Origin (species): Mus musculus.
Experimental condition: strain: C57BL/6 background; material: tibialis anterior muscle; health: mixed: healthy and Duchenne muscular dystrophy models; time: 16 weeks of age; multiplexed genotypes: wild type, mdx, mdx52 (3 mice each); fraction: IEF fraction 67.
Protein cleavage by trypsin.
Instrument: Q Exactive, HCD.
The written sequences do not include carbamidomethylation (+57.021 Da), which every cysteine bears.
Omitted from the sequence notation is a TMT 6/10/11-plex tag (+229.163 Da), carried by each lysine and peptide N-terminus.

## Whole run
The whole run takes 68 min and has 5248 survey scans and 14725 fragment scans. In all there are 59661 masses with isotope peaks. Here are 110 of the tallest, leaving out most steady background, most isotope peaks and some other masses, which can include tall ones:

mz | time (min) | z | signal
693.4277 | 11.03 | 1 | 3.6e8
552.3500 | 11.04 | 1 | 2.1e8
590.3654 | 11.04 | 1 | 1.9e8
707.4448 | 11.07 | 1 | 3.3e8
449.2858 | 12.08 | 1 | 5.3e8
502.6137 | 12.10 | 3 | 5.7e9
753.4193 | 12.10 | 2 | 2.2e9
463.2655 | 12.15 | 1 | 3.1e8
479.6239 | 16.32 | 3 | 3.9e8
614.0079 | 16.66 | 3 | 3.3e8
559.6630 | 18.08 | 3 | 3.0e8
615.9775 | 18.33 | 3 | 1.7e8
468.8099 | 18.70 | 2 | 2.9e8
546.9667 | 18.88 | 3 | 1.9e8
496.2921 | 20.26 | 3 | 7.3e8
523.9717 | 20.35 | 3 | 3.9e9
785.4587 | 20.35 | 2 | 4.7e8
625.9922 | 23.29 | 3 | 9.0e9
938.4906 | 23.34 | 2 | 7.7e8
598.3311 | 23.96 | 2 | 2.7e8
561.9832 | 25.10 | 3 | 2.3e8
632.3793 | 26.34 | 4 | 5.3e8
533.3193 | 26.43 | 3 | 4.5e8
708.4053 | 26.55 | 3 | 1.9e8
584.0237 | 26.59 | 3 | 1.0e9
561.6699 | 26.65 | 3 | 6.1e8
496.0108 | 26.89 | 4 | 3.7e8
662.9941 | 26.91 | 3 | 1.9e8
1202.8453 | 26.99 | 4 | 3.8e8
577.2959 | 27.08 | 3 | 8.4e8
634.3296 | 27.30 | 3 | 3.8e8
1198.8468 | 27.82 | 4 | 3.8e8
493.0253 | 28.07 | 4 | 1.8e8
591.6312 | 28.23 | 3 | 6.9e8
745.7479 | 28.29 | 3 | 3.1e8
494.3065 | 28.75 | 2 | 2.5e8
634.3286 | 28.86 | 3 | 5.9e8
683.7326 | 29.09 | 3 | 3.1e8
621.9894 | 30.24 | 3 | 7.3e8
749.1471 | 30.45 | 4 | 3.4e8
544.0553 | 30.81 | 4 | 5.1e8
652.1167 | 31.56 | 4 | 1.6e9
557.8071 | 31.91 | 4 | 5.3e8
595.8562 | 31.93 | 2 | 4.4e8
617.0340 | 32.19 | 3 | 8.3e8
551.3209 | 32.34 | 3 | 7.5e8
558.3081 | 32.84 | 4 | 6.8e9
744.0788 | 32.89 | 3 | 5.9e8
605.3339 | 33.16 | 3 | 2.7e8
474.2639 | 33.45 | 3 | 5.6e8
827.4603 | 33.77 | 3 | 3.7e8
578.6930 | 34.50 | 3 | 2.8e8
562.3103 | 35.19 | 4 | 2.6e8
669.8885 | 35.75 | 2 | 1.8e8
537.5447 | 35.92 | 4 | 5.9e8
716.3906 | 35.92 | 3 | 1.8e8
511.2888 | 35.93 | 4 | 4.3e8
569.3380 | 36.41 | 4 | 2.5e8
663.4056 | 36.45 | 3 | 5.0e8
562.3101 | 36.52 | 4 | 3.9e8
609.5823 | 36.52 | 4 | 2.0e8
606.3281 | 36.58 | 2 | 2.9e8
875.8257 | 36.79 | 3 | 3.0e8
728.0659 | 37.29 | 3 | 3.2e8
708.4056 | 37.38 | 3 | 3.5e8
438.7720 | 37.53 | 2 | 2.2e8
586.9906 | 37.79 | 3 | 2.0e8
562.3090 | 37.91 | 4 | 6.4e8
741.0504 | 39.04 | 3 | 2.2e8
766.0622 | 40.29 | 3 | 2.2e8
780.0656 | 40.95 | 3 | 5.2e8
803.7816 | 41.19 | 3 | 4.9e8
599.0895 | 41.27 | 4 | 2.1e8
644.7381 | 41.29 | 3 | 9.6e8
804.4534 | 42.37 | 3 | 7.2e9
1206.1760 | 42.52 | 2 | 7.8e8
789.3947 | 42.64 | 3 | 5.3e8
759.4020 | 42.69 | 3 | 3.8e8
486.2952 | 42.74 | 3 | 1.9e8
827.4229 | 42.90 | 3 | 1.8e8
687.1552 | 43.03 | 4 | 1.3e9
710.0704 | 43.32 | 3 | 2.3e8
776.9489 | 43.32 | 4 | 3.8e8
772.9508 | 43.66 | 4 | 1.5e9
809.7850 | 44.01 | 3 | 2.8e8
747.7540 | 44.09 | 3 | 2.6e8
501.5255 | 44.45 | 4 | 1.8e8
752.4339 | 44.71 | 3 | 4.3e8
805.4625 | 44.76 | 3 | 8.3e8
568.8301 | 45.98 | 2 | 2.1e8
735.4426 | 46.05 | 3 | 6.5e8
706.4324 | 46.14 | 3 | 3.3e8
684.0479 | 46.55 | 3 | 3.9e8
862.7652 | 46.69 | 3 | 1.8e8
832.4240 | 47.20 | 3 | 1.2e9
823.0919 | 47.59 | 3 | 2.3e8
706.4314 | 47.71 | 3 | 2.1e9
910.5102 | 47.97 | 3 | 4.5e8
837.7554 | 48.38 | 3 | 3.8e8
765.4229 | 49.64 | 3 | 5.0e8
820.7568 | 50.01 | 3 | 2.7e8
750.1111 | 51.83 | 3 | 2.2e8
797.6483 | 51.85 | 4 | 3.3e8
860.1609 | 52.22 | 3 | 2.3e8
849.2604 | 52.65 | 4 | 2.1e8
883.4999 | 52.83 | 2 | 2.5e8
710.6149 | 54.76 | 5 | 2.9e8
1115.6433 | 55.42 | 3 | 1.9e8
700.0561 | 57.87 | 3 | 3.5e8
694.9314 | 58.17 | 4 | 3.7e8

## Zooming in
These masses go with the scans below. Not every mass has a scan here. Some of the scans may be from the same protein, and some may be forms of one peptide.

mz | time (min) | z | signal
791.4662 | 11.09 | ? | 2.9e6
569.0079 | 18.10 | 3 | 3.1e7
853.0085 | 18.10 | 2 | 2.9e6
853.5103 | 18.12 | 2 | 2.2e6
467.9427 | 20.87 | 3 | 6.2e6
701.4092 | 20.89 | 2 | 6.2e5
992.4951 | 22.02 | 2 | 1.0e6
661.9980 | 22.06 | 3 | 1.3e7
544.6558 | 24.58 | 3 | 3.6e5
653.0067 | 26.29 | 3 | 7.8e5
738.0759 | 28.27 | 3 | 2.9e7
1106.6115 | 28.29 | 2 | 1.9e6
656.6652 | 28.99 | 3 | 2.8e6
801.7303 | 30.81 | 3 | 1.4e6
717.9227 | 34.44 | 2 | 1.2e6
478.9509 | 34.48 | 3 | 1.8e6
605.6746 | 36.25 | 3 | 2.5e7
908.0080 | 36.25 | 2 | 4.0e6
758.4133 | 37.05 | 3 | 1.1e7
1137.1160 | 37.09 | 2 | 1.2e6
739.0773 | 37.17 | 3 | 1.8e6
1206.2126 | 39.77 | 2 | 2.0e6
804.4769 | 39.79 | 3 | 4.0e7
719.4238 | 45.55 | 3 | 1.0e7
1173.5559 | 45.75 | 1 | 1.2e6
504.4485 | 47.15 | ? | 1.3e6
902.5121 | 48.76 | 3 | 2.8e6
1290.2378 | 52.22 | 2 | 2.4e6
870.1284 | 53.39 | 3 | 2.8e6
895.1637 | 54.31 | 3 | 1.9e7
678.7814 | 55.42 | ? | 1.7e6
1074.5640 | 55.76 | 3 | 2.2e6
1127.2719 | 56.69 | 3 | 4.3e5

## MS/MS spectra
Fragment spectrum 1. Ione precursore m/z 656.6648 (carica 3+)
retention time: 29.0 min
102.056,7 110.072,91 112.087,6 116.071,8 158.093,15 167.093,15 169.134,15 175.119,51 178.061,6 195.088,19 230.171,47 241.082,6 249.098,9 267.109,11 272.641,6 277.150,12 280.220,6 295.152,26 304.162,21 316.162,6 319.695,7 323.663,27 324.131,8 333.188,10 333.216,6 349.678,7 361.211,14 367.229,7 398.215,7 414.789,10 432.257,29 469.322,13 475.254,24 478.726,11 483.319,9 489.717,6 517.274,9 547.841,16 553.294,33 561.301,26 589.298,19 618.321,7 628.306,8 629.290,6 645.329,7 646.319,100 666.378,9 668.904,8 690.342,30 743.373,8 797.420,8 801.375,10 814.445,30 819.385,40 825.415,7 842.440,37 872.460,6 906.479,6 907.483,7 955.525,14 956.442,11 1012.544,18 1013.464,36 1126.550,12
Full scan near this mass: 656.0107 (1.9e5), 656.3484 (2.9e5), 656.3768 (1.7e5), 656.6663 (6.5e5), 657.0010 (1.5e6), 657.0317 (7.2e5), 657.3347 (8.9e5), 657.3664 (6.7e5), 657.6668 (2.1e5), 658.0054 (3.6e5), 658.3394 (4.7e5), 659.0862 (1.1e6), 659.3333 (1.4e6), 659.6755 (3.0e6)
Best candidate: MNNGPVLGHEEEVGTR (almost certain, 99%)
Fragment annotation: 102.06 [imm E], 110.07 [imm H], 112.09 [imm R-NH3], 158.09 [y(1)-NH3], 167.09 [internal GH-CO], 175.12 [y(1)], 195.09 [internal GH], 230.17 [intact tag], 249.10 [internal HE-H2O], 267.11 [internal HE], 272.64 [y(5)-NH3(2+)], 316.16 [y(3)-NH3], 324.13 [internal GHE], 333.19 [y(3)], 333.22 [a(1)], 361.21 [b(1)], 432.26 [y(4)], 475.25 [b(2)], 478.73 [y(8)(2+)], 561.30 [y(5)], 589.30 [b(3)], 618.32 [a(4)], 628.31 [b(4)-H2O], 629.29 [b(4)-NH3], 646.32 [b(4)], 690.34 [y(6)], 743.37 [b(5)], 801.38 [y(7)-H2O], 814.45 [a(6)], 819.39 [y(7)], 825.42 [b(6)-NH3], 842.44 [b(6)], 955.53 [b(7)], 956.44 [y(8)], 1012.54 [b(8)], 1013.46 [y(9)], 1126.55 [y(10)]

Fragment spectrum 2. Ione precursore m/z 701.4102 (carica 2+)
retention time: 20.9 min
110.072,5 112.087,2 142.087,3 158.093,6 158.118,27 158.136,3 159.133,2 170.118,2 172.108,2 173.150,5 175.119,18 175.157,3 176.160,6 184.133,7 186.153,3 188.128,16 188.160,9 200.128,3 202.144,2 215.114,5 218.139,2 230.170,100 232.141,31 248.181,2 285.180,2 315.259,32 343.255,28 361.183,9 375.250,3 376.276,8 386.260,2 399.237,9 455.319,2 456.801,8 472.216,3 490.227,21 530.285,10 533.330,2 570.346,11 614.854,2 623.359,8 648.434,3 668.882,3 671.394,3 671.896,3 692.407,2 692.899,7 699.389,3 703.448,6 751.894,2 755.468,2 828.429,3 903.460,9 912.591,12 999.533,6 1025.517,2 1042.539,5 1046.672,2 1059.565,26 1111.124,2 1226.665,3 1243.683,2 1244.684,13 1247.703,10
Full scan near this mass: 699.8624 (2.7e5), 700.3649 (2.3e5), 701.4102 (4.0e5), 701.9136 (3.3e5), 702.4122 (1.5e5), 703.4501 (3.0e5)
Best candidate: IPKDEEGR (almost certain, 98%)
Fragment annotation: 112.09 [imm R-NH3], 158.09 [y(1)-NH3], 175.12 [y(1)], 215.11 [y(2)-NH3], 230.17 [intact tag], 232.14 [y(2)], 315.26 [a(1)], 343.26 [b(1)], 361.18 [y(3)], 455.32 [internal PK], 456.80 [b(4)(2+)], 472.22 [y(4)-H2O], 490.23 [y(4)], 530.29 [y(7)(2+)], 570.35 [internal PKD], 692.41 [prec-H2O(2+)], 692.90 [prec-NH3(2+)], 699.39 [internal PKDE], 828.43 [internal PKDEE], 912.59 [b(4)], 1042.54 [y(7)-NH3], 1059.57 [y(7)]

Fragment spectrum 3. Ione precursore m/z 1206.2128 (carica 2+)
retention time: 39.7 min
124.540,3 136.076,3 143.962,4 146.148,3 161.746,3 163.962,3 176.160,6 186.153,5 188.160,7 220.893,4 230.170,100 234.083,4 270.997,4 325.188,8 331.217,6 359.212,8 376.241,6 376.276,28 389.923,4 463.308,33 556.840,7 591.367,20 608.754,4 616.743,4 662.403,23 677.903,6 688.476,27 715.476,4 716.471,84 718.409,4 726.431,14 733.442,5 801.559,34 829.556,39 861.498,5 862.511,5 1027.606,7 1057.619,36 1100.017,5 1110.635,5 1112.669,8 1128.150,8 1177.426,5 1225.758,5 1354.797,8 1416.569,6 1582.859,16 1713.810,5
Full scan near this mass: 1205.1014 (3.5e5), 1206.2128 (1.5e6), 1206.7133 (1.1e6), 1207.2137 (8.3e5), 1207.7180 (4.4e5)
Best candidate: EKLPGELEPVQAAQSK (almost certain, 99%)
Fragment annotation: 230.17 [intact tag], 325.19 [internal PVQ], 331.22 [a(1)], 359.21 [b(1)], 376.28 [y(1)], 463.31 [y(2)], 591.37 [y(3)], 662.40 [y(4)], 677.90 [b(8)(2+)], 688.48 [a(2)], 716.47 [b(2)], 726.43 [b(9)(2+)], 733.44 [y(5)], 801.56 [a(3)], 829.56 [b(3)], 861.50 [y(6)], 1057.62 [y(8)], 1112.67 [b(6)], 1225.76 [b(7)], 1354.80 [b(8)], 1582.86 [y(13)]

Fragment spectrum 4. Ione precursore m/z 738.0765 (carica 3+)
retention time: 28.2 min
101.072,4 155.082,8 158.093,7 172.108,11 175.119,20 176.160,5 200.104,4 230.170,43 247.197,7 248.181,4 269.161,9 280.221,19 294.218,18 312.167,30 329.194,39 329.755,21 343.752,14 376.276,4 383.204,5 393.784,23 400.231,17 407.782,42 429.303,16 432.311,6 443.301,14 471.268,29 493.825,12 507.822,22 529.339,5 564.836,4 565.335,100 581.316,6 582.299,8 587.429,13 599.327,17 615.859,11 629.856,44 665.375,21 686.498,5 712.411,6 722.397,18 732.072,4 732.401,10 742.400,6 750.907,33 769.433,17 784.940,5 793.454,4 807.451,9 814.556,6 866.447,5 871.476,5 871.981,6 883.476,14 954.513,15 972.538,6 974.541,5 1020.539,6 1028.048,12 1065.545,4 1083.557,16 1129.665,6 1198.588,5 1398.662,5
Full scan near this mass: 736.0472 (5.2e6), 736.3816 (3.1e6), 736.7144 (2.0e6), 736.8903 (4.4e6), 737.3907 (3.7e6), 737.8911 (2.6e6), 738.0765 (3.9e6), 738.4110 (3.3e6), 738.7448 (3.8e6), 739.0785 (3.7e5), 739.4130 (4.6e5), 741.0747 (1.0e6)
Best candidate: KVQAEDEANGLQAAPGR (almost certain, 99%)
Fragment annotation: 101.07 [imm Q], 155.08 [internal PG], 158.09 [y(1)-NH3], 172.11 [internal QA-CO], 175.12 [y(1)], 200.10 [internal QA], 230.17 [intact tag], 294.22 [b(1)(2+)], 312.17 [y(3)-NH3], 329.19 [y(3)], 343.75 [b(2)(2+)], 383.20 [y(4)-NH3], 400.23 [y(4)], 407.78 [b(3)(2+)], 443.30 [b(4)(2+)], 471.27 [y(5)], 507.82 [b(5)(2+)], 565.34 [b(6)(2+)], 582.30 [y(6)-NH3], 587.43 [b(1)], 599.33 [y(6)], 629.86 [b(7)(2+)], 665.38 [b(8)(2+)], 686.50 [b(2)], 712.41 [y(7)], 722.40 [b(9)(2+)], 732.07 [prec-H2O(3+)], 732.40 [prec-NH3(3+)], 742.40 [b(10)-NH3(2+)], 750.91 [b(10)(2+)], 769.43 [y(8)], 807.45 [b(11)(2+)], 814.56 [b(3)], 866.45 [y(9)-NH3], 871.48 [b(12)(2+)], 871.98 [b(12)(2+) iso1], 883.48 [y(9)], 954.51 [y(10)], 1065.55 [y(11)-H2O], 1083.56 [y(11)], 1129.67 [b(6)], 1198.59 [y(12)], 1398.66 [y(14)]

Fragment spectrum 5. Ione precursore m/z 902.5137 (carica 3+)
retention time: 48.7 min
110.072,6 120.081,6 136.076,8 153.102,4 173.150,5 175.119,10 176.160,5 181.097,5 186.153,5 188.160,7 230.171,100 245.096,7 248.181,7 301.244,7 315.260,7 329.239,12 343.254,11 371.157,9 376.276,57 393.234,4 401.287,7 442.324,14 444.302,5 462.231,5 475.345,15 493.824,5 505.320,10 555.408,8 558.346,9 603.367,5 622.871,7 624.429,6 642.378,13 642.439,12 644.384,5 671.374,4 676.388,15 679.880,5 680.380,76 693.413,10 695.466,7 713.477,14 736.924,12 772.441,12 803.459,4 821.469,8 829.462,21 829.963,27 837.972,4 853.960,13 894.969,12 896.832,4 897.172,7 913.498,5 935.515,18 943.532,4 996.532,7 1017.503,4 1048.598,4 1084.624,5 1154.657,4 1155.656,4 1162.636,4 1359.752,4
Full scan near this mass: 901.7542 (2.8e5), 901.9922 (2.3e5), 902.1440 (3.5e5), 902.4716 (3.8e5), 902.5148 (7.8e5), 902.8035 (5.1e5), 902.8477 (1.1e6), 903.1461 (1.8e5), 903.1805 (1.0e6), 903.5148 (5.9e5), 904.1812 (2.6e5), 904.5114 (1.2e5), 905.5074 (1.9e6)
Best candidate: LTGKQEEDLANINQW(diox)VK (highly likely, 90%)
Fragment annotation: 230.17 [intact tag], 315.26 [a(1)], 343.25 [b(1)], 376.28 [y(1)], 444.30 [b(2)], 475.35 [y(2)], 493.82 [b(5)(2+)], 558.35 [b(6)(2+)], 622.87 [b(7)(2+)], 671.37 [b(8)-H2O(2+)], 676.39 [y(3)-NH3], 680.38 [b(8)(2+)], 693.41 [y(3)], 736.92 [b(9)(2+)], 772.44 [b(10)(2+)], 803.46 [y(4)-H2O], 821.47 [y(4)], 829.46 [b(11)(2+)], 829.96 [b(11)(2+) iso1], 896.83 [prec-NH3(3+)], 897.17 [prec-NH3(3+) iso1], 935.52 [y(5)], 1048.60 [y(6)], 1162.64 [y(7)], 1359.75 [b(8)]

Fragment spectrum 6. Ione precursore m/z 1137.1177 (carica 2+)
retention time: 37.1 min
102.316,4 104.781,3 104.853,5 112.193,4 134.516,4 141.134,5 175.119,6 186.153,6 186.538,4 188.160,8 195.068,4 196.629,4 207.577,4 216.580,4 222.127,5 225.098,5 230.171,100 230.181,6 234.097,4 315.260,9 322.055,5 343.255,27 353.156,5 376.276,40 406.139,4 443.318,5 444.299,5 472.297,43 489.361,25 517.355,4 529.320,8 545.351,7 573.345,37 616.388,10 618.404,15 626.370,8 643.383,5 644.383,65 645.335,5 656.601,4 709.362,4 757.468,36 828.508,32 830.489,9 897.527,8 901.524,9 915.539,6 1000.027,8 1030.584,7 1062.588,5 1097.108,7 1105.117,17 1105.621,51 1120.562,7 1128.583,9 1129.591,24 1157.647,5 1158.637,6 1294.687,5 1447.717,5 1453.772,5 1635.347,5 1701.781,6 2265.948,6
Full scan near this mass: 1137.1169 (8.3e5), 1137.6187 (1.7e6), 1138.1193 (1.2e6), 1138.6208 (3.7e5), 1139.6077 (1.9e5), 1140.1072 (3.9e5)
Best candidate: LETAIASHQQAM(ox)EELK (almost certain, 99%)
Fragment annotation: 225.10 [internal SH], 230.17 [intact tag], 315.26 [a(1)], 343.26 [b(1)], 353.16 [internal SHQ], 376.28 [y(1)], 444.30 [a(2)], 472.30 [b(2)], 489.36 [y(2)], 545.35 [a(3)], 573.35 [b(3)], 616.39 [a(4)], 618.40 [y(3)], 626.37 [b(4)-H2O], 644.38 [b(4)], 757.47 [b(5)], 828.51 [b(6)], 830.49 [y(5)-CH4SO], 897.53 [b(7)-H2O], 901.52 [y(6)-CH4SO], 915.54 [b(7)], 1105.12 [prec-CH4SO(2+)]

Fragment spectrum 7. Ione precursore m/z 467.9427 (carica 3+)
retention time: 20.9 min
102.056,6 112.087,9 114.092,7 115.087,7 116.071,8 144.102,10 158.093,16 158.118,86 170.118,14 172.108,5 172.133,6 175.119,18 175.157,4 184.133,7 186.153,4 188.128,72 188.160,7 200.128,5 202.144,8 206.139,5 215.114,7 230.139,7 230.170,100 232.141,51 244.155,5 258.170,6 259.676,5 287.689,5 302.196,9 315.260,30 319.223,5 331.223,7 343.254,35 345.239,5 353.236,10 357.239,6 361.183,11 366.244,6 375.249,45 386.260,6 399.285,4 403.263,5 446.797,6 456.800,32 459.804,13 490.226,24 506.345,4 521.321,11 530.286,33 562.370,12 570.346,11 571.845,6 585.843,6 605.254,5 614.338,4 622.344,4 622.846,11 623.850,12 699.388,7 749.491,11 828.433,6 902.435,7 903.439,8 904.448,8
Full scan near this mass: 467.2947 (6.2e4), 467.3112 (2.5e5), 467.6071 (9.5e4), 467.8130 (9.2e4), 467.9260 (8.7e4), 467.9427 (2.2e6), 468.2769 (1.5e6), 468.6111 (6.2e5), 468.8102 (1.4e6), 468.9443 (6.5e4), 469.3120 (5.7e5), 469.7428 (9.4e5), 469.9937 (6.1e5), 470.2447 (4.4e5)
Same neutral mass as scan 2, at another charge and at about the same time. The peaks in common include scan 2's b(1), b(4)(2+), y(1), y(2), y(3), y(4) and y(7)(2+).
Best candidate: IPKDEEGR (almost certain, 99%)
Fragment annotation: 102.06 [imm E], 112.09 [imm R-NH3], 158.09 [y(1)-NH3], 175.12 [y(1)], 215.11 [y(2)-NH3], 230.17 [intact tag], 232.14 [y(2)], 315.26 [a(1)], 343.25 [b(1)], 361.18 [y(3)], 399.29 [b(3)(2+)], 456.80 [b(4)(2+)], 490.23 [y(4)], 521.32 [b(5)(2+)], 530.29 [y(7)(2+)], 570.35 [internal PKD], 585.84 [b(6)(2+)], 605.25 [y(5)], 699.39 [internal PKDE], 828.43 [internal PKDEE]

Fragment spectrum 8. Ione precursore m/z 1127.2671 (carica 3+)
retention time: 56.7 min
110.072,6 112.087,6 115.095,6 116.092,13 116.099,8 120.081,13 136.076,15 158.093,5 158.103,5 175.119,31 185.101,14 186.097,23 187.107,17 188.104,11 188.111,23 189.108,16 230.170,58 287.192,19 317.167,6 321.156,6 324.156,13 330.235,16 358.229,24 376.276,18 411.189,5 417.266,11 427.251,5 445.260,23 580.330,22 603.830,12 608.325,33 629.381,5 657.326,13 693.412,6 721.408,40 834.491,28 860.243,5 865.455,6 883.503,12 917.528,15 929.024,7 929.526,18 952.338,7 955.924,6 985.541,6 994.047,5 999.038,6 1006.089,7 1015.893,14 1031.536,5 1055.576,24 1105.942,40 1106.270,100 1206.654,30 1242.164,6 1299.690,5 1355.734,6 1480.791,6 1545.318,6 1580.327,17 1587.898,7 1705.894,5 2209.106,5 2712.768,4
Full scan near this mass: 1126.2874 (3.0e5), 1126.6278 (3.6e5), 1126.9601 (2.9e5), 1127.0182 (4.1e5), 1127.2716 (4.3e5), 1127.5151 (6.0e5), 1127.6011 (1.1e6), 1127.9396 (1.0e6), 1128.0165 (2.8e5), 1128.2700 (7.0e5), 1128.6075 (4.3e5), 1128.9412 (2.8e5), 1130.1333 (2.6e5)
Best candidate: GASYLLM(ox)GQVEENRGPILPPESFVVLYR (highly likely, 90%)
Fragment annotation: 112.09 [imm R-NH3], 120.08 [imm F], 136.08 [imm Y], 158.09 [y(1)-NH3], 175.12 [y(1)], 230.17 [intact tag], 287.19 [b(1)], 321.16 [y(2)-NH3], 324.16 [internal PPE], 330.24 [a(2)], 358.23 [b(2)], 411.19 [internal PPES], 417.27 [a(3)], 427.25 [b(3)-H2O], 445.26 [b(3)], 580.33 [a(4)], 603.83 [y(10)(2+)], 608.33 [b(4)], 657.33 [internal PPESFV], 693.41 [a(5)], 721.41 [b(5)], 834.49 [b(6)], 883.50 [y(7)], 917.53 [b(7)-CH4SO], 929.02 [y(16)(2+)], 1105.94 [prec-CH4SO(3+)], 1106.27 [prec-CH4SO(3+) iso1], 1206.65 [y(10)]

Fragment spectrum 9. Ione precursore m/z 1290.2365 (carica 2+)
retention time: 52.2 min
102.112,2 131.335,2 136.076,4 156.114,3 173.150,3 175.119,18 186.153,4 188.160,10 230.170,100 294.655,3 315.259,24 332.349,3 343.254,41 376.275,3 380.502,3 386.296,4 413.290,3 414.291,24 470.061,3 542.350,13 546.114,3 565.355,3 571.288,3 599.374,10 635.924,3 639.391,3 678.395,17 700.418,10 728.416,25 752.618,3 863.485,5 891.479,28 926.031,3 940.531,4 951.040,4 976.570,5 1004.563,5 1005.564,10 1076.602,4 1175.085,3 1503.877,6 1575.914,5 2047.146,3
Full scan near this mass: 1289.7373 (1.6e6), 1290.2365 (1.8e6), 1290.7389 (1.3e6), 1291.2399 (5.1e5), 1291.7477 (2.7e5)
Best candidate: LAQGEYIAPEKIENIYLR selected as M+1 (almost certain, 99%)
Fragment annotation: 136.08 [imm Y], 175.12 [y(1)], 230.17 [intact tag], 315.26 [a(1)], 343.25 [b(1)], 386.30 [a(2)], 414.29 [b(2)], 542.35 [b(3)], 599.37 [b(4)], 678.40 [y(5)], 700.42 [a(5)], 728.42 [b(5)], 863.49 [a(6)], 891.48 [b(6)], 926.03 [y(13)(2+)], 940.53 [internal PEKIEN], 951.04 [b(13)(2+)], 976.57 [a(7)], 1004.56 [b(7)], 1005.56 [b(7) iso1], 1503.88 [y(10)]

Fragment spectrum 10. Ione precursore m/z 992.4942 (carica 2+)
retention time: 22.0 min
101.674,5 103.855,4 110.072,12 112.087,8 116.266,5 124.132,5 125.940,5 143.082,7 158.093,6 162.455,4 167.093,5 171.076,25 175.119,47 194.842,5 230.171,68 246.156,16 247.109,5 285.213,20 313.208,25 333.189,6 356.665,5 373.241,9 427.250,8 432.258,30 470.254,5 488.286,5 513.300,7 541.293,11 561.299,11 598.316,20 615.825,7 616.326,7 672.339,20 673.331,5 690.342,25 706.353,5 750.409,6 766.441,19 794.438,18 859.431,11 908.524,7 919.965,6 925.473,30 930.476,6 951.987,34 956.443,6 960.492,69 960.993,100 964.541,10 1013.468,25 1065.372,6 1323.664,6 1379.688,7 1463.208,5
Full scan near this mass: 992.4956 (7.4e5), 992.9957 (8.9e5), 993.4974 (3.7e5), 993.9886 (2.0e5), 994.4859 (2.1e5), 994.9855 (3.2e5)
Compared with scan 1, the neutral mass is about 16.00 Da heavier. The peaks in common include scan 1's y(1), y(3), y(4), y(5), y(6), y(8) and y(9).
Best candidate: M(ox)NNGPVLGHEEEVGTR (almost certain, 99%)
Fragment annotation: 110.07 [imm H], 112.09 [imm R-NH3], 158.09 [y(1)-NH3], 175.12 [y(1)], 230.17 [intact tag], 333.19 [y(3)], 427.25 [b(2)-CH4SO], 432.26 [y(4)], 541.29 [b(3)-CH4SO], 561.30 [y(5)], 598.32 [b(4)-CH4SO], 672.34 [y(6)-H2O], 690.34 [y(6)], 794.44 [b(6)-CH4SO], 956.44 [y(8)], 960.49 [prec-CH4SO(2+)], 960.99 [prec-CH4SO(2+) iso1], 964.54 [b(8)-CH4SO], 1013.47 [y(9)], 1379.69 [y(13)]

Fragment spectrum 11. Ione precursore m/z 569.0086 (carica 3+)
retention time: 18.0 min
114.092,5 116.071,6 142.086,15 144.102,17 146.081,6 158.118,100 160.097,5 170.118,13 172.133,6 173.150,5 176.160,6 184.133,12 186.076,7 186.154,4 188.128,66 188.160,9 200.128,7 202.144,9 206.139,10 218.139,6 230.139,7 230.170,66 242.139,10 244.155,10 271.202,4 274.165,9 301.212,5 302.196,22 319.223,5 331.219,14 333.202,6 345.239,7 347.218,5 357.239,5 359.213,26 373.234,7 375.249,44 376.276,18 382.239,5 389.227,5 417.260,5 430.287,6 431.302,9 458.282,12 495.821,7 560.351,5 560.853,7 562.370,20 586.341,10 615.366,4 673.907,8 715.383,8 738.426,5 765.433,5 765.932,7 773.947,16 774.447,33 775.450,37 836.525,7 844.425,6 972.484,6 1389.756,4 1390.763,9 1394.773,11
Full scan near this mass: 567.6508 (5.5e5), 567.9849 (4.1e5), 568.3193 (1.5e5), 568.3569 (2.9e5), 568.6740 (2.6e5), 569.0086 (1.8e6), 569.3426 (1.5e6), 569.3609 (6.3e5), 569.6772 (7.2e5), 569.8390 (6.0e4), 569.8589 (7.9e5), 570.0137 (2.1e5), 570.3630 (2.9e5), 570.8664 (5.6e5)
Best candidate: EVQEEQKK (almost certain, 99%)
Fragment annotation: 230.17 [intact tag], 331.22 [a(1)], 359.21 [b(1)], 376.28 [y(1)], 430.29 [a(2)], 431.30 [y(3)(2+)], 458.28 [b(2)], 495.82 [y(4)(2+)], 586.34 [b(3)], 615.37 [y(6)-H2O(2+)], 673.91 [y(7)(2+)], 715.38 [b(4)], 844.43 [b(5)], 972.48 [b(6)]

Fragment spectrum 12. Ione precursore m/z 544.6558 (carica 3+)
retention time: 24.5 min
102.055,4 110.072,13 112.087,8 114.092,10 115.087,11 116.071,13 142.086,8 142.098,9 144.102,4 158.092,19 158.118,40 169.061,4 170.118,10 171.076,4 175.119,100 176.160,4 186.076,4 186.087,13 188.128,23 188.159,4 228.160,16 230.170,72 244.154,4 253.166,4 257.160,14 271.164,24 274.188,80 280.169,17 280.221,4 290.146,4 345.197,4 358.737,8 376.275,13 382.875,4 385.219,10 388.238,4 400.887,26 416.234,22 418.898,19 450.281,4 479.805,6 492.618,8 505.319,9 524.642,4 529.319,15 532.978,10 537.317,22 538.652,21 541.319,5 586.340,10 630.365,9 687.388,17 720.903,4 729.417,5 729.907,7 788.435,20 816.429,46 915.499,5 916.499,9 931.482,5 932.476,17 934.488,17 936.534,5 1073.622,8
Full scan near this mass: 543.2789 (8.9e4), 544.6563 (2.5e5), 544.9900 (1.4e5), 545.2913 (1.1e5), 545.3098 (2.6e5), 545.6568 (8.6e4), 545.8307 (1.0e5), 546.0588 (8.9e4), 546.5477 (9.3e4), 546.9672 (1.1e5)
Best candidate: KELEDLRDR (highly likely, 95%)
Fragment annotation: 102.06 [imm E], 112.09 [imm R-NH3], 158.09 [y(1)-NH3], 175.12 [y(1)], 230.17 [intact tag], 271.16 [y(4)-H2O(2+)], 280.17 [y(4)(2+)], 290.15 [y(2)], 358.74 [b(2)(2+)], 385.22 [internal DLR], 479.81 [b(4)(2+)], 537.32 [b(5)(2+)], 538.65 [prec-H2O(3+)], 541.32 [y(4)-H2O], 720.90 [b(8)-NH3(2+)], 729.42 [b(8)(2+)], 916.50 [y(7)], 1073.62 [b(5)]

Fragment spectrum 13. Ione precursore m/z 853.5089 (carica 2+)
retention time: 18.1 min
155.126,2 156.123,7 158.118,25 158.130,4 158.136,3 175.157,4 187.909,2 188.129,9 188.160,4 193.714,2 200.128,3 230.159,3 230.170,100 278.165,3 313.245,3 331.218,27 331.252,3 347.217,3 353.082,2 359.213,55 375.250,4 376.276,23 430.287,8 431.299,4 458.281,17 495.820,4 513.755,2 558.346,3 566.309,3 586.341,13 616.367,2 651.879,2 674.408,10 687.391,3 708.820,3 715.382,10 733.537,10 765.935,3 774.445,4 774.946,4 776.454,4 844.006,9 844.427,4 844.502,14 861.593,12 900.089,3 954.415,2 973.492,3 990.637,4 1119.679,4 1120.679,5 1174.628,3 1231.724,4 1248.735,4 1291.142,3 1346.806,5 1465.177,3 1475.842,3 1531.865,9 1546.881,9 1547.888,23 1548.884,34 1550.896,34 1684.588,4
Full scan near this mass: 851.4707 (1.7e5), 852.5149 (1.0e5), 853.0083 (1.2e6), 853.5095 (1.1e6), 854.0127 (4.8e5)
Best candidate: EVQEEQKK selected as M+1 (almost certain, 99%)
Fragment annotation: 230.17 [intact tag], 331.22 [a(1)], 359.21 [b(1)], 376.28 [y(1)], 430.29 [a(2)], 458.28 [b(2)], 495.82 [y(4)(2+)], 558.35 [a(3)], 586.34 [b(3)], 687.39 [a(4)], 715.38 [b(4)], 733.54 [y(2)], 844.01 [prec-H2O(2+)], 844.43 [b(5)], 844.50 [prec-NH3(2+)], 861.59 [y(3)], 990.64 [y(4)], 1119.68 [y(5)], 1120.68 [y(5) iso1], 1346.81 [y(7)]

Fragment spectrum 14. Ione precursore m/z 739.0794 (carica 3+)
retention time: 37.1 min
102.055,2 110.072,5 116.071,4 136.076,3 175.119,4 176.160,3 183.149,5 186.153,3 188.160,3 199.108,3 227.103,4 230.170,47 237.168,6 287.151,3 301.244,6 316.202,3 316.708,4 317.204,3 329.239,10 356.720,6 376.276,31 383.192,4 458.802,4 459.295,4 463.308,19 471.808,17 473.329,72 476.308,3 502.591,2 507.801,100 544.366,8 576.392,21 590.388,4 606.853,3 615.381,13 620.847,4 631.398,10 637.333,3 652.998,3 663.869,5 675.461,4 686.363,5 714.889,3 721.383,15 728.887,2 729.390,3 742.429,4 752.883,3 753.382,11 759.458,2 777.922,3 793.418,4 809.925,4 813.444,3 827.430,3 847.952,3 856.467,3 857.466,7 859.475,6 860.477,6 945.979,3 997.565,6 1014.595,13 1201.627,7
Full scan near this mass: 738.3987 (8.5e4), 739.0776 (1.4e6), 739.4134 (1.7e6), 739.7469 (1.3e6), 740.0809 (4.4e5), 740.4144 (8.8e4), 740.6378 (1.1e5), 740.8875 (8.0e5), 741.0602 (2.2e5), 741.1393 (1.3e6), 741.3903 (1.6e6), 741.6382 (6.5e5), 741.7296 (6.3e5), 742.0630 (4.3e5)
Best candidate: VFRPIGDPESEQSAPK (almost certain, 99%)
Fragment annotation: 102.06 [imm E], 199.11 [internal PE-CO], 227.10 [internal PE], 230.17 [intact tag], 237.17 [y(2)(2+)], 301.24 [a(1)], 316.20 [y(4)(2+)], 316.71 [b(3)(2+)], 329.24 [b(1)], 356.72 [b(4)-NH3(2+)], 376.28 [y(1)], 383.19 [internal PIGD], 473.33 [y(2)], 476.31 [b(2)], 507.80 [b(7)(2+)], 544.37 [y(3)], 615.38 [b(3)-NH3], 620.85 [b(9)(2+)], 631.40 [y(4)], 728.89 [b(11)(2+)], 729.39 [b(11)(2+) iso1], 742.43 [y(5)-NH3], 759.46 [y(5)], 827.43 [b(13)-H2O(2+)], 997.57 [b(7)-NH3], 1014.60 [b(7)], 1201.63 [y(9)]

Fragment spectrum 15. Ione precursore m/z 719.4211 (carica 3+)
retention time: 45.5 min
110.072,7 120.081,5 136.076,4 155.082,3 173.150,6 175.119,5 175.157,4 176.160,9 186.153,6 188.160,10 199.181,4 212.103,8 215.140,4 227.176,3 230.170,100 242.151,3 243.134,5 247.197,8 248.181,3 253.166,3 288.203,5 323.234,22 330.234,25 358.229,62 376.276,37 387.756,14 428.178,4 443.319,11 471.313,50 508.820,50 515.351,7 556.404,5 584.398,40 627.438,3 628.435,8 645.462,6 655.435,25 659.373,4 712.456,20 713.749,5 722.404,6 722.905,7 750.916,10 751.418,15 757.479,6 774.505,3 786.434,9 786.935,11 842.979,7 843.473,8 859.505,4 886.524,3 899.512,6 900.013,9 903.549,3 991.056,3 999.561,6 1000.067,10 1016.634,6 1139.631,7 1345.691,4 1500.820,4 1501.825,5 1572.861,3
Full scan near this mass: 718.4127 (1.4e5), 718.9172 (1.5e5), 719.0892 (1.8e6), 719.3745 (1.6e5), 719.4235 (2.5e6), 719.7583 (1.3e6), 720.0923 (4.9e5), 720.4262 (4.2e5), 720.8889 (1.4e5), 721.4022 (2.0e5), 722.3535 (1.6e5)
Best candidate: QLLAGPNTDLEELRK selected as M+1 (highly likely, 90%)
Fragment annotation: 155.08 [internal GP], 199.18 [internal LL-CO], 212.10 [internal PN], 215.14 [internal LE-CO], 227.18 [internal LL], 230.17 [intact tag], 242.15 [internal LAG], 243.13 [internal LE], 323.23 [y(3)(2+)], 330.23 [a(1)], 358.23 [b(1)], 376.28 [y(1)], 387.76 [y(4)(2+)], 428.18 [internal PNTD], 443.32 [a(2)], 471.31 [b(2)], 508.82 [y(6)(2+)], 515.35 [y(2)-NH3], 556.40 [a(3)], 584.40 [b(3)], 627.44 [a(4)], 628.44 [y(3)-NH3], 645.46 [y(3)], 655.44 [b(4)], 712.46 [b(5)], 722.40 [y(10)(2+)], 722.91 [y(10)(2+) iso1], 750.92 [y(11)(2+)], 751.42 [y(11)(2+) iso1], 757.48 [y(4)-NH3], 774.51 [y(4)], 786.43 [y(12)(2+)], 786.94 [y(12)(2+) iso1], 842.98 [y(13)(2+)], 843.47 [y(13)(2+) iso1], 886.52 [y(5)-NH3], 899.51 [y(14)(2+)], 900.01 [y(14)(2+) iso1], 903.55 [y(5)], 1016.63 [y(6)], 1139.63 [b(9)], 1500.82 [y(11)], 1501.83 [y(11) iso1]

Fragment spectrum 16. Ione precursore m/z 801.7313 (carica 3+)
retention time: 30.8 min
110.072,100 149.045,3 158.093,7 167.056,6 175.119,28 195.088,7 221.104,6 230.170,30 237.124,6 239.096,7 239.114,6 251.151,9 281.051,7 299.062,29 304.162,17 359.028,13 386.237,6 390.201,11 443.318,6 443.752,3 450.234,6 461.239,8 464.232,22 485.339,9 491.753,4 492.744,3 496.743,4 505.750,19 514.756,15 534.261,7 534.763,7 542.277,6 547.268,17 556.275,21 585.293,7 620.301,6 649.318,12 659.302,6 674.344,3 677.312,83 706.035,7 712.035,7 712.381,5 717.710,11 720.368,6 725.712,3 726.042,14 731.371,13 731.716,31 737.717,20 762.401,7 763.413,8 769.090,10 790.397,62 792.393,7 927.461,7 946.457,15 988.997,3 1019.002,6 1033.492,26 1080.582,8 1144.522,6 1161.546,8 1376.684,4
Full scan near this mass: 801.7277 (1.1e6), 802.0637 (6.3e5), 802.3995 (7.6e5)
Best candidate: CASEIHTTLQSSQGGALEER (almost certain, 99%)
Fragment annotation: 110.07 [imm H], 158.09 [y(1)-NH3], 175.12 [y(1)], 221.10 [internal HT-H2O], 230.17 [intact tag], 239.11 [internal HT], 251.15 [internal IH], 304.16 [y(2)], 390.20 [b(1)], 461.24 [b(2)], 464.23 [b(6)(2+)], 505.75 [b(7)-H2O(2+)], 514.76 [b(7)(2+)], 556.28 [b(8)-H2O(2+)], 649.32 [a(4)], 659.30 [b(4)-H2O], 674.34 [y(6)], 677.31 [b(4)], 720.37 [b(11)-H2O(2+)], 731.37 [y(7)], 762.40 [a(5)], 790.40 [b(5)], 927.46 [b(6)], 946.46 [y(9)], 1033.49 [y(10)], 1144.52 [y(11)-NH3], 1161.55 [y(11)]

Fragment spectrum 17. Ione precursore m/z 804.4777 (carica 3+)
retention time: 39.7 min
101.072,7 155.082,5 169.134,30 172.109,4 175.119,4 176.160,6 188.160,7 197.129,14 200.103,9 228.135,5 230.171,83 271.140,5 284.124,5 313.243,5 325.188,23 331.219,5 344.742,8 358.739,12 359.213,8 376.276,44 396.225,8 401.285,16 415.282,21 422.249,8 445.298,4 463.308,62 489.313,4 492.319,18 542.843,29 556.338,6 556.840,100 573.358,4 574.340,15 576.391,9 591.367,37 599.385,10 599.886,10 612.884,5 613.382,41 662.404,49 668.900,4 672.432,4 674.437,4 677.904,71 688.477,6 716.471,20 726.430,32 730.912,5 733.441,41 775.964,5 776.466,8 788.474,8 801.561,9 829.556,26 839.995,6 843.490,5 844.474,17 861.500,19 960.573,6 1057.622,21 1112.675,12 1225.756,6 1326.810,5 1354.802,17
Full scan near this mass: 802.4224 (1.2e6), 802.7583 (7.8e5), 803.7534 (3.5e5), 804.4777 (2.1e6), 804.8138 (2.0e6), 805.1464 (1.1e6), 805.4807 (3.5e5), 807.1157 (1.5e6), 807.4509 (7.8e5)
The same neutral mass as scan 3, in a different charge state and at about the same time. Recurring here: scan 3's b(9)(2+), y(1), y(2), y(3), y(4), y(5), y(6) and y(8).
Best candidate: EKLPGELEPVQAAQSK (almost certain, 99%)
Fragment annotation: 101.07 [imm Q], 155.08 [internal PG], 169.13 [internal PV-CO], 172.11 [internal QA-CO], 197.13 [internal PV], 200.10 [internal QA], 228.14 [internal VQ], 230.17 [intact tag], 271.14 [internal QAA], 284.12 [internal PGE], 325.19 [internal PVQ], 331.22 [a(1)], 358.74 [b(2)(2+)], 359.21 [b(1)], 376.28 [y(1)], 396.23 [internal PVQA], 415.28 [b(3)(2+)], 422.25 [y(6)-H2O(2+)], 445.30 [y(2)-H2O], 463.31 [y(2)], 492.32 [b(5)(2+)], 556.84 [b(6)(2+)], 573.36 [y(3)-H2O], 574.34 [y(3)-NH3], 591.37 [y(3)], 613.38 [b(7)(2+)], 662.40 [y(4)], 668.90 [b(8)-H2O(2+)], 677.90 [b(8)(2+)], 688.48 [a(2)], 716.47 [b(2)], 726.43 [b(9)(2+)], 733.44 [y(5)], 775.96 [b(10)(2+)], 776.47 [b(10)(2+) iso1], 801.56 [a(3)], 829.56 [b(3)], 840.00 [b(11)(2+)], 843.49 [y(6)-H2O], 844.47 [y(6)-NH3], 861.50 [y(6)], 960.57 [y(7)], 1057.62 [y(8)], 1112.68 [b(6)], 1225.76 [b(7)], 1326.81 [a(8)], 1354.80 [b(8)]

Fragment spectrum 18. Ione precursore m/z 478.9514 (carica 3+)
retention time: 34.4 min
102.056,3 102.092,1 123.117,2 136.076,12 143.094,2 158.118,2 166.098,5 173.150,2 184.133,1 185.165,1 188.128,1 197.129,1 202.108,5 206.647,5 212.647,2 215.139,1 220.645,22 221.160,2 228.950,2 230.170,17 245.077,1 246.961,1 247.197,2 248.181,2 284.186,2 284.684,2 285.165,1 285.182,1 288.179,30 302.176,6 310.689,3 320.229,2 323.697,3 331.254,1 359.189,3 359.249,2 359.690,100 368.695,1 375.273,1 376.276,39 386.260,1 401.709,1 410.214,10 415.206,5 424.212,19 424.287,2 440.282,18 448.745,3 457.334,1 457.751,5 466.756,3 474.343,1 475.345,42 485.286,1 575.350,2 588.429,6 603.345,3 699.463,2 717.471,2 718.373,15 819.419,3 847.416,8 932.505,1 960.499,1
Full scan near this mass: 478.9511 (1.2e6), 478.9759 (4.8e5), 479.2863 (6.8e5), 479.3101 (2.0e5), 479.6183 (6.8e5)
Best candidate: AVSCAEIVK (almost certain, 98%)
Fragment annotation: 102.06 [imm E], 230.17 [intact tag], 359.25 [y(1)-NH3], 376.28 [y(1)], 457.33 [y(2)-H2O], 475.35 [y(2)], 588.43 [y(3)], 699.46 [y(4)-H2O], 717.47 [y(4)], 718.37 [b(5)], 819.42 [a(6)], 847.42 [b(6)], 932.51 [a(7)], 960.50 [b(7)]

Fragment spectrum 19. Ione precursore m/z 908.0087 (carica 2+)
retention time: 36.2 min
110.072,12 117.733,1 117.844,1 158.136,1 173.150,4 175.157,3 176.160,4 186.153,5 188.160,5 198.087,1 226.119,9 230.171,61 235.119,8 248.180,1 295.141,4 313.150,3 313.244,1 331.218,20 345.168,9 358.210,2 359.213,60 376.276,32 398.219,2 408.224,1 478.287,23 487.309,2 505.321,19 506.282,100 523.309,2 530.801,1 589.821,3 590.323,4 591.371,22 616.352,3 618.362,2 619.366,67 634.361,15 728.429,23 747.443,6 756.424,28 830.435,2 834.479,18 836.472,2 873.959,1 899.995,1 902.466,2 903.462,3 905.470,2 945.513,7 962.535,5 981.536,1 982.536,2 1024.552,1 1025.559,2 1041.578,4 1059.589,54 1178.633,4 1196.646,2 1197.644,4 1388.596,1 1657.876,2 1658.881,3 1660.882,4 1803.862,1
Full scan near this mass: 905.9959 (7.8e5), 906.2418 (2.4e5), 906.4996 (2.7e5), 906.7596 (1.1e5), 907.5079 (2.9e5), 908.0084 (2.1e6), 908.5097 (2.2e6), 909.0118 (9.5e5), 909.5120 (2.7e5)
Best candidate: EFIHPQSIEEK (almost certain, 99%)
Fragment annotation: 110.07 [imm H], 226.12 [internal PQ], 230.17 [intact tag], 235.12 [internal HP], 295.14 [internal PQS-H2O], 313.15 [internal PQS], 331.22 [a(1)], 359.21 [b(1)], 376.28 [y(1)], 398.22 [internal FIH], 478.29 [a(2)], 487.31 [y(2)-H2O], 505.32 [y(2)], 506.28 [b(2)], 589.82 [y(8)-H2O(2+)], 590.32 [y(8)-H2O(2+) iso1], 591.37 [a(3)], 616.35 [y(3)-H2O], 619.37 [b(3)], 634.36 [y(3)], 728.43 [a(4)], 747.44 [y(4)], 756.42 [b(4)], 834.48 [y(5)], 945.51 [y(6)-NH3], 962.54 [y(6)], 981.54 [b(6)], 1041.58 [y(7)-H2O], 1059.59 [y(7)], 1178.63 [y(8)-H2O], 1196.65 [y(8)]

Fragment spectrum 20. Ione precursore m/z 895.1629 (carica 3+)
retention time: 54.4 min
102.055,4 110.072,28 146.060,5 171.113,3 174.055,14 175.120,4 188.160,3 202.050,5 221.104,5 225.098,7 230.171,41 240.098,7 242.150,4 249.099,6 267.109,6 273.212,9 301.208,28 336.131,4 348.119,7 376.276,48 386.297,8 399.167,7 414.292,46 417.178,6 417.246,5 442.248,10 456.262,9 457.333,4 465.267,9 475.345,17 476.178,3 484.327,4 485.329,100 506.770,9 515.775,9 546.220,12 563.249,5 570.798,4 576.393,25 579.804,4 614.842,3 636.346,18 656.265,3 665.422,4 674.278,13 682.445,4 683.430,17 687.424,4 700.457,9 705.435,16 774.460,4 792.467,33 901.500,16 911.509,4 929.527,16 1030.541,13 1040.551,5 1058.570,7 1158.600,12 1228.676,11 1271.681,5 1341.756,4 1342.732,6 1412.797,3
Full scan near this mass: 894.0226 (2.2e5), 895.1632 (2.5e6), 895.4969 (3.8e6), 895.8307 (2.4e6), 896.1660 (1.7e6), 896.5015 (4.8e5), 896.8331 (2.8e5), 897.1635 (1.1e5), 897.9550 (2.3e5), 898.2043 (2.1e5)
Best candidate: ALAPTW(diox)EQLALGLEHSETVK (highly likely, 90%)
Fragment annotation: 102.06 [imm E], 110.07 [imm H], 171.11 [internal LG], 225.10 [internal HS], 230.17 [intact tag], 242.15 [internal QL], 249.10 [internal EH-H2O], 267.11 [internal EH], 273.21 [a(1)], 301.21 [b(1)], 348.12 [internal W(diox)E], 376.28 [y(1)], 386.30 [a(2)], 399.17 [internal PTW(diox)-H2O], 414.29 [b(2)], 417.18 [internal PTW(diox)], 456.26 [y(6)-H2O(2+)], 457.33 [a(3)], 465.27 [y(6)(2+)], 475.35 [y(2)], 476.18 [internal W(diox)EQ], 485.33 [b(3)], 546.22 [internal PTW(diox)E], 576.39 [y(3)], 614.84 [y(9)(2+)], 665.42 [b(5)-H2O], 674.28 [internal PTW(diox)EQ], 683.43 [b(5)], 687.42 [y(4)-H2O], 705.44 [y(4)], 774.46 [y(5)-H2O], 792.47 [y(5)], 901.50 [b(6)], 911.51 [y(6)-H2O], 929.53 [y(6)], 1030.54 [b(7)], 1040.55 [y(7)-H2O], 1058.57 [y(7)], 1158.60 [b(8)], 1228.68 [y(9)], 1271.68 [b(9)], 1341.76 [y(10)], 1342.73 [b(10)], 1412.80 [y(11)]

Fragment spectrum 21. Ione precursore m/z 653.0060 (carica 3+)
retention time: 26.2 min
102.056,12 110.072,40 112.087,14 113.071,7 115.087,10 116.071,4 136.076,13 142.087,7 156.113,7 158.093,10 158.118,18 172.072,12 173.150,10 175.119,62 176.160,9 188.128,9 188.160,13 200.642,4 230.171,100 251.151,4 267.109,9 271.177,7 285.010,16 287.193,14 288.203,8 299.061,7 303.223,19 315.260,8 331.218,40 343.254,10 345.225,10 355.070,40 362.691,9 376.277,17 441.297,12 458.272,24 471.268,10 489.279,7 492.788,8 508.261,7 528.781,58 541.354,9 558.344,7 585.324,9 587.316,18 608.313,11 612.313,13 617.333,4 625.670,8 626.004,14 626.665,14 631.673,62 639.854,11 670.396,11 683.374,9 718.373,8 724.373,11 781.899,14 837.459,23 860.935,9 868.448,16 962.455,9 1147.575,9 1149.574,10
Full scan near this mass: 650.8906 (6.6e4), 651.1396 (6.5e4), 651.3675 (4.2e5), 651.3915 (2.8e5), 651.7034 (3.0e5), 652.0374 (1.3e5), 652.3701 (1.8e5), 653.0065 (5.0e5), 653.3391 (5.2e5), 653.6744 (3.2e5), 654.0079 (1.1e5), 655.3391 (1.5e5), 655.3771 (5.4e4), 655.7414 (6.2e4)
Best candidate: TPLERDDLHESM(ox)LR (almost certain, 99%)
Fragment annotation: 102.06 [imm E], 110.07 [imm H], 112.09 [imm R-NH3], 158.09 [y(1)-NH3], 175.12 [y(1)], 230.17 [intact tag], 271.18 [y(2)-NH3], 288.20 [y(2)], 303.22 [a(1)], 331.22 [b(1)], 458.27 [y(4)-CH4SO], 471.27 [b(6)(2+)], 528.78 [b(7)(2+)], 541.35 [b(3)], 585.32 [b(8)(2+)], 587.32 [y(5)-CH4SO], 631.67 [prec-CH4SO(3+)], 670.40 [b(4)], 718.37 [b(10)(2+)], 724.37 [y(6)-CH4SO], 837.46 [y(7)-CH4SO]

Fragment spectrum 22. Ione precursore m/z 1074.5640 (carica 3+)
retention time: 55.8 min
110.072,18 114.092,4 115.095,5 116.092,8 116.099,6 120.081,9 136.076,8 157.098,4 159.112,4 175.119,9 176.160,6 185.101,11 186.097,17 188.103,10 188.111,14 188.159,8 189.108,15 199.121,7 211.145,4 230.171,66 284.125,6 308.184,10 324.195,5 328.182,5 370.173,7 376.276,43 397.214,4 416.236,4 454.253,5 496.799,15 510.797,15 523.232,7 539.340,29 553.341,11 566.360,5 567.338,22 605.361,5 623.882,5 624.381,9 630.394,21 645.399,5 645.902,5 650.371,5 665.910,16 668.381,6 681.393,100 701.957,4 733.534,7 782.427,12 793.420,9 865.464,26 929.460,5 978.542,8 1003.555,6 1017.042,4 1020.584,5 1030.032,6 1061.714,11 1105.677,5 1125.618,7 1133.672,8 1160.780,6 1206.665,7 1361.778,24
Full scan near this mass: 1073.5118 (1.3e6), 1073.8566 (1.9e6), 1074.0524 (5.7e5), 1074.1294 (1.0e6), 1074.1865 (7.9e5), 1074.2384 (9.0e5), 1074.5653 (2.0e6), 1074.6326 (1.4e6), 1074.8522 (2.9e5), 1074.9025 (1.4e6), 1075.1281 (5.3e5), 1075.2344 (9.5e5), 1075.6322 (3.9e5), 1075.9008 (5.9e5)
Best candidate: FNRYPLIIDPSGQATEFIM(ox)NEYK selected as M+1 (highly likely, 90%) / FNRYPLIIDPSGQ(deam)ATEFIM(ox)NEYK (less likely, 5%)
A deamidated peptide is hard to tell from a heavier isotope of the unmodified one.
Fragment annotation (first sequence): 120.08 [imm F], 136.08 [imm Y], 211.15 [internal PL], 230.17 [intact tag], 324.20 [b(3)(2+)], 370.17 [internal PSGQ], 376.28 [y(1)], 397.21 [b(4)-NH3(2+)], 454.25 [b(5)(2+)], 510.80 [b(6)(2+)], 539.34 [y(2)], 567.34 [b(7)(2+)], 623.88 [b(8)(2+)], 624.38 [b(8)(2+) iso1], 650.37 [y(3)-H2O], 668.38 [y(3)], 681.39 [b(9)(2+)], 782.43 [y(4)], 793.42 [b(4)-NH3], 865.46 [y(5)-CH4SO], 929.46 [y(5)], 978.54 [y(6)-CH4SO], 1003.56 [b(6)-NH3], 1020.58 [b(6)], 1105.68 [a(7)], 1125.62 [y(7)-CH4SO], 1133.67 [b(7)], 1361.78 [b(9)]

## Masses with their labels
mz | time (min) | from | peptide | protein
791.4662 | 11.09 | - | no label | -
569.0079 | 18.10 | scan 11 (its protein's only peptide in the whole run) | EVQEEQKK | Nqo1 (rests on one peptide)
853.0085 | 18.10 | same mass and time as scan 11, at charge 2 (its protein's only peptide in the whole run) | EVQEEQKK | Nqo1 (rests on one peptide)
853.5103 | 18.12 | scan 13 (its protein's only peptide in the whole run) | EVQEEQKK selected as M+1 | Nqo1 (rests on one peptide)
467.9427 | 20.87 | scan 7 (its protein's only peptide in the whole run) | IPKDEEGR | Kif1b (rests on one peptide)
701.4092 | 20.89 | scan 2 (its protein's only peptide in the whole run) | IPKDEEGR | Kif1b (rests on one peptide)
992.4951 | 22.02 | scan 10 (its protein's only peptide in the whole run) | M(ox)NNGPVLGHEEEVGTR | St3gal6 (rests on one peptide)
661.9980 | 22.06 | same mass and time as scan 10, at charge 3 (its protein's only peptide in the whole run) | M(ox)NNGPVLGHEEEVGTR | St3gal6 (rests on one peptide)
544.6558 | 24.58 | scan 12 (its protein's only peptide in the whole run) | KELEDLRDR | Apoa4 (rests on one peptide)
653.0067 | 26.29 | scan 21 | TPLERDDLHESM(ox)LR | Dst
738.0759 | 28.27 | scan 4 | KVQAEDEANGLQAAPGR | Clip1
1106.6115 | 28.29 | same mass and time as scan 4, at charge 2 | KVQAEDEANGLQAAPGR | Clip1
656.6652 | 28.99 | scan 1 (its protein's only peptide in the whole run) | MNNGPVLGHEEEVGTR | St3gal6 (rests on one peptide)
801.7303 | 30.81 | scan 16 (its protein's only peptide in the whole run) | CASEIHTTLQSSQGGALEER | Syne2 (rests on one peptide)
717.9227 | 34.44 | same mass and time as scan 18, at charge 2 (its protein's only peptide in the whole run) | AVSCAEIVK | Rpp25l (rests on one peptide)
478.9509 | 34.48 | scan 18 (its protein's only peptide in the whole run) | AVSCAEIVK | Rpp25l (rests on one peptide)
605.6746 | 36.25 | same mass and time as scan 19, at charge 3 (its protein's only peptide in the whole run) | EFIHPQSIEEK | Ate1 (rests on one peptide)
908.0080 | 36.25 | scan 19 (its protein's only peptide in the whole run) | EFIHPQSIEEK | Ate1 (rests on one peptide)
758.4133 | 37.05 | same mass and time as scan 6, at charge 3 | LETAIASHQQAM(ox)EELK | Clip1
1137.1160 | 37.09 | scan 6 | LETAIASHQQAM(ox)EELK | Clip1
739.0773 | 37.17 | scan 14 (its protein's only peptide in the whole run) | VFRPIGDPESEQSAPK | Arhgap31 (rests on one peptide)
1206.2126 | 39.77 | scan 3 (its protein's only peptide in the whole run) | EKLPGELEPVQAAQSK | Eif3g (rests on one peptide)
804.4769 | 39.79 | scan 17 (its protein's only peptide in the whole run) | EKLPGELEPVQAAQSK | Eif3g (rests on one peptide)
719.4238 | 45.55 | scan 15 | QLLAGPNTDLEELRK selected as M+1 | -
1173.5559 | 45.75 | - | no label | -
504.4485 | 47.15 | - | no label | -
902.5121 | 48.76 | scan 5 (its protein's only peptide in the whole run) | LTGKQEEDLANINQW(diox)VK | Serpinf2 (rests on one peptide)
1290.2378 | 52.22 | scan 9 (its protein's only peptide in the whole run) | LAQGEYIAPEKIENIYLR selected as M+1 | Acsl1 (rests on one peptide)
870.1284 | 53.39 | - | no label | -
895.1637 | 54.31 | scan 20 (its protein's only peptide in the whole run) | ALAPTW(diox)EQLALGLEHSETVK | Txndc5 (rests on one peptide)
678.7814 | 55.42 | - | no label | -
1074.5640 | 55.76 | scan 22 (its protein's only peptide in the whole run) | FNRYPLIIDPSGQATEFIM(ox)NEYK selected as M+1 | Dync1h1 (rests on one peptide)
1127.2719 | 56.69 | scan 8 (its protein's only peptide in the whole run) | GASYLLM(ox)GQVEENRGPILPPESFVVLYR | Pcolce (rests on one peptide)

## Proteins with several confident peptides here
- Scans 4 and 6: 2 peptides of CAP-Gly domain-containing linker protein 1 (Clip1, Q922J3). These scans cover residues 127-143 and 580-595 of its 1391 residues.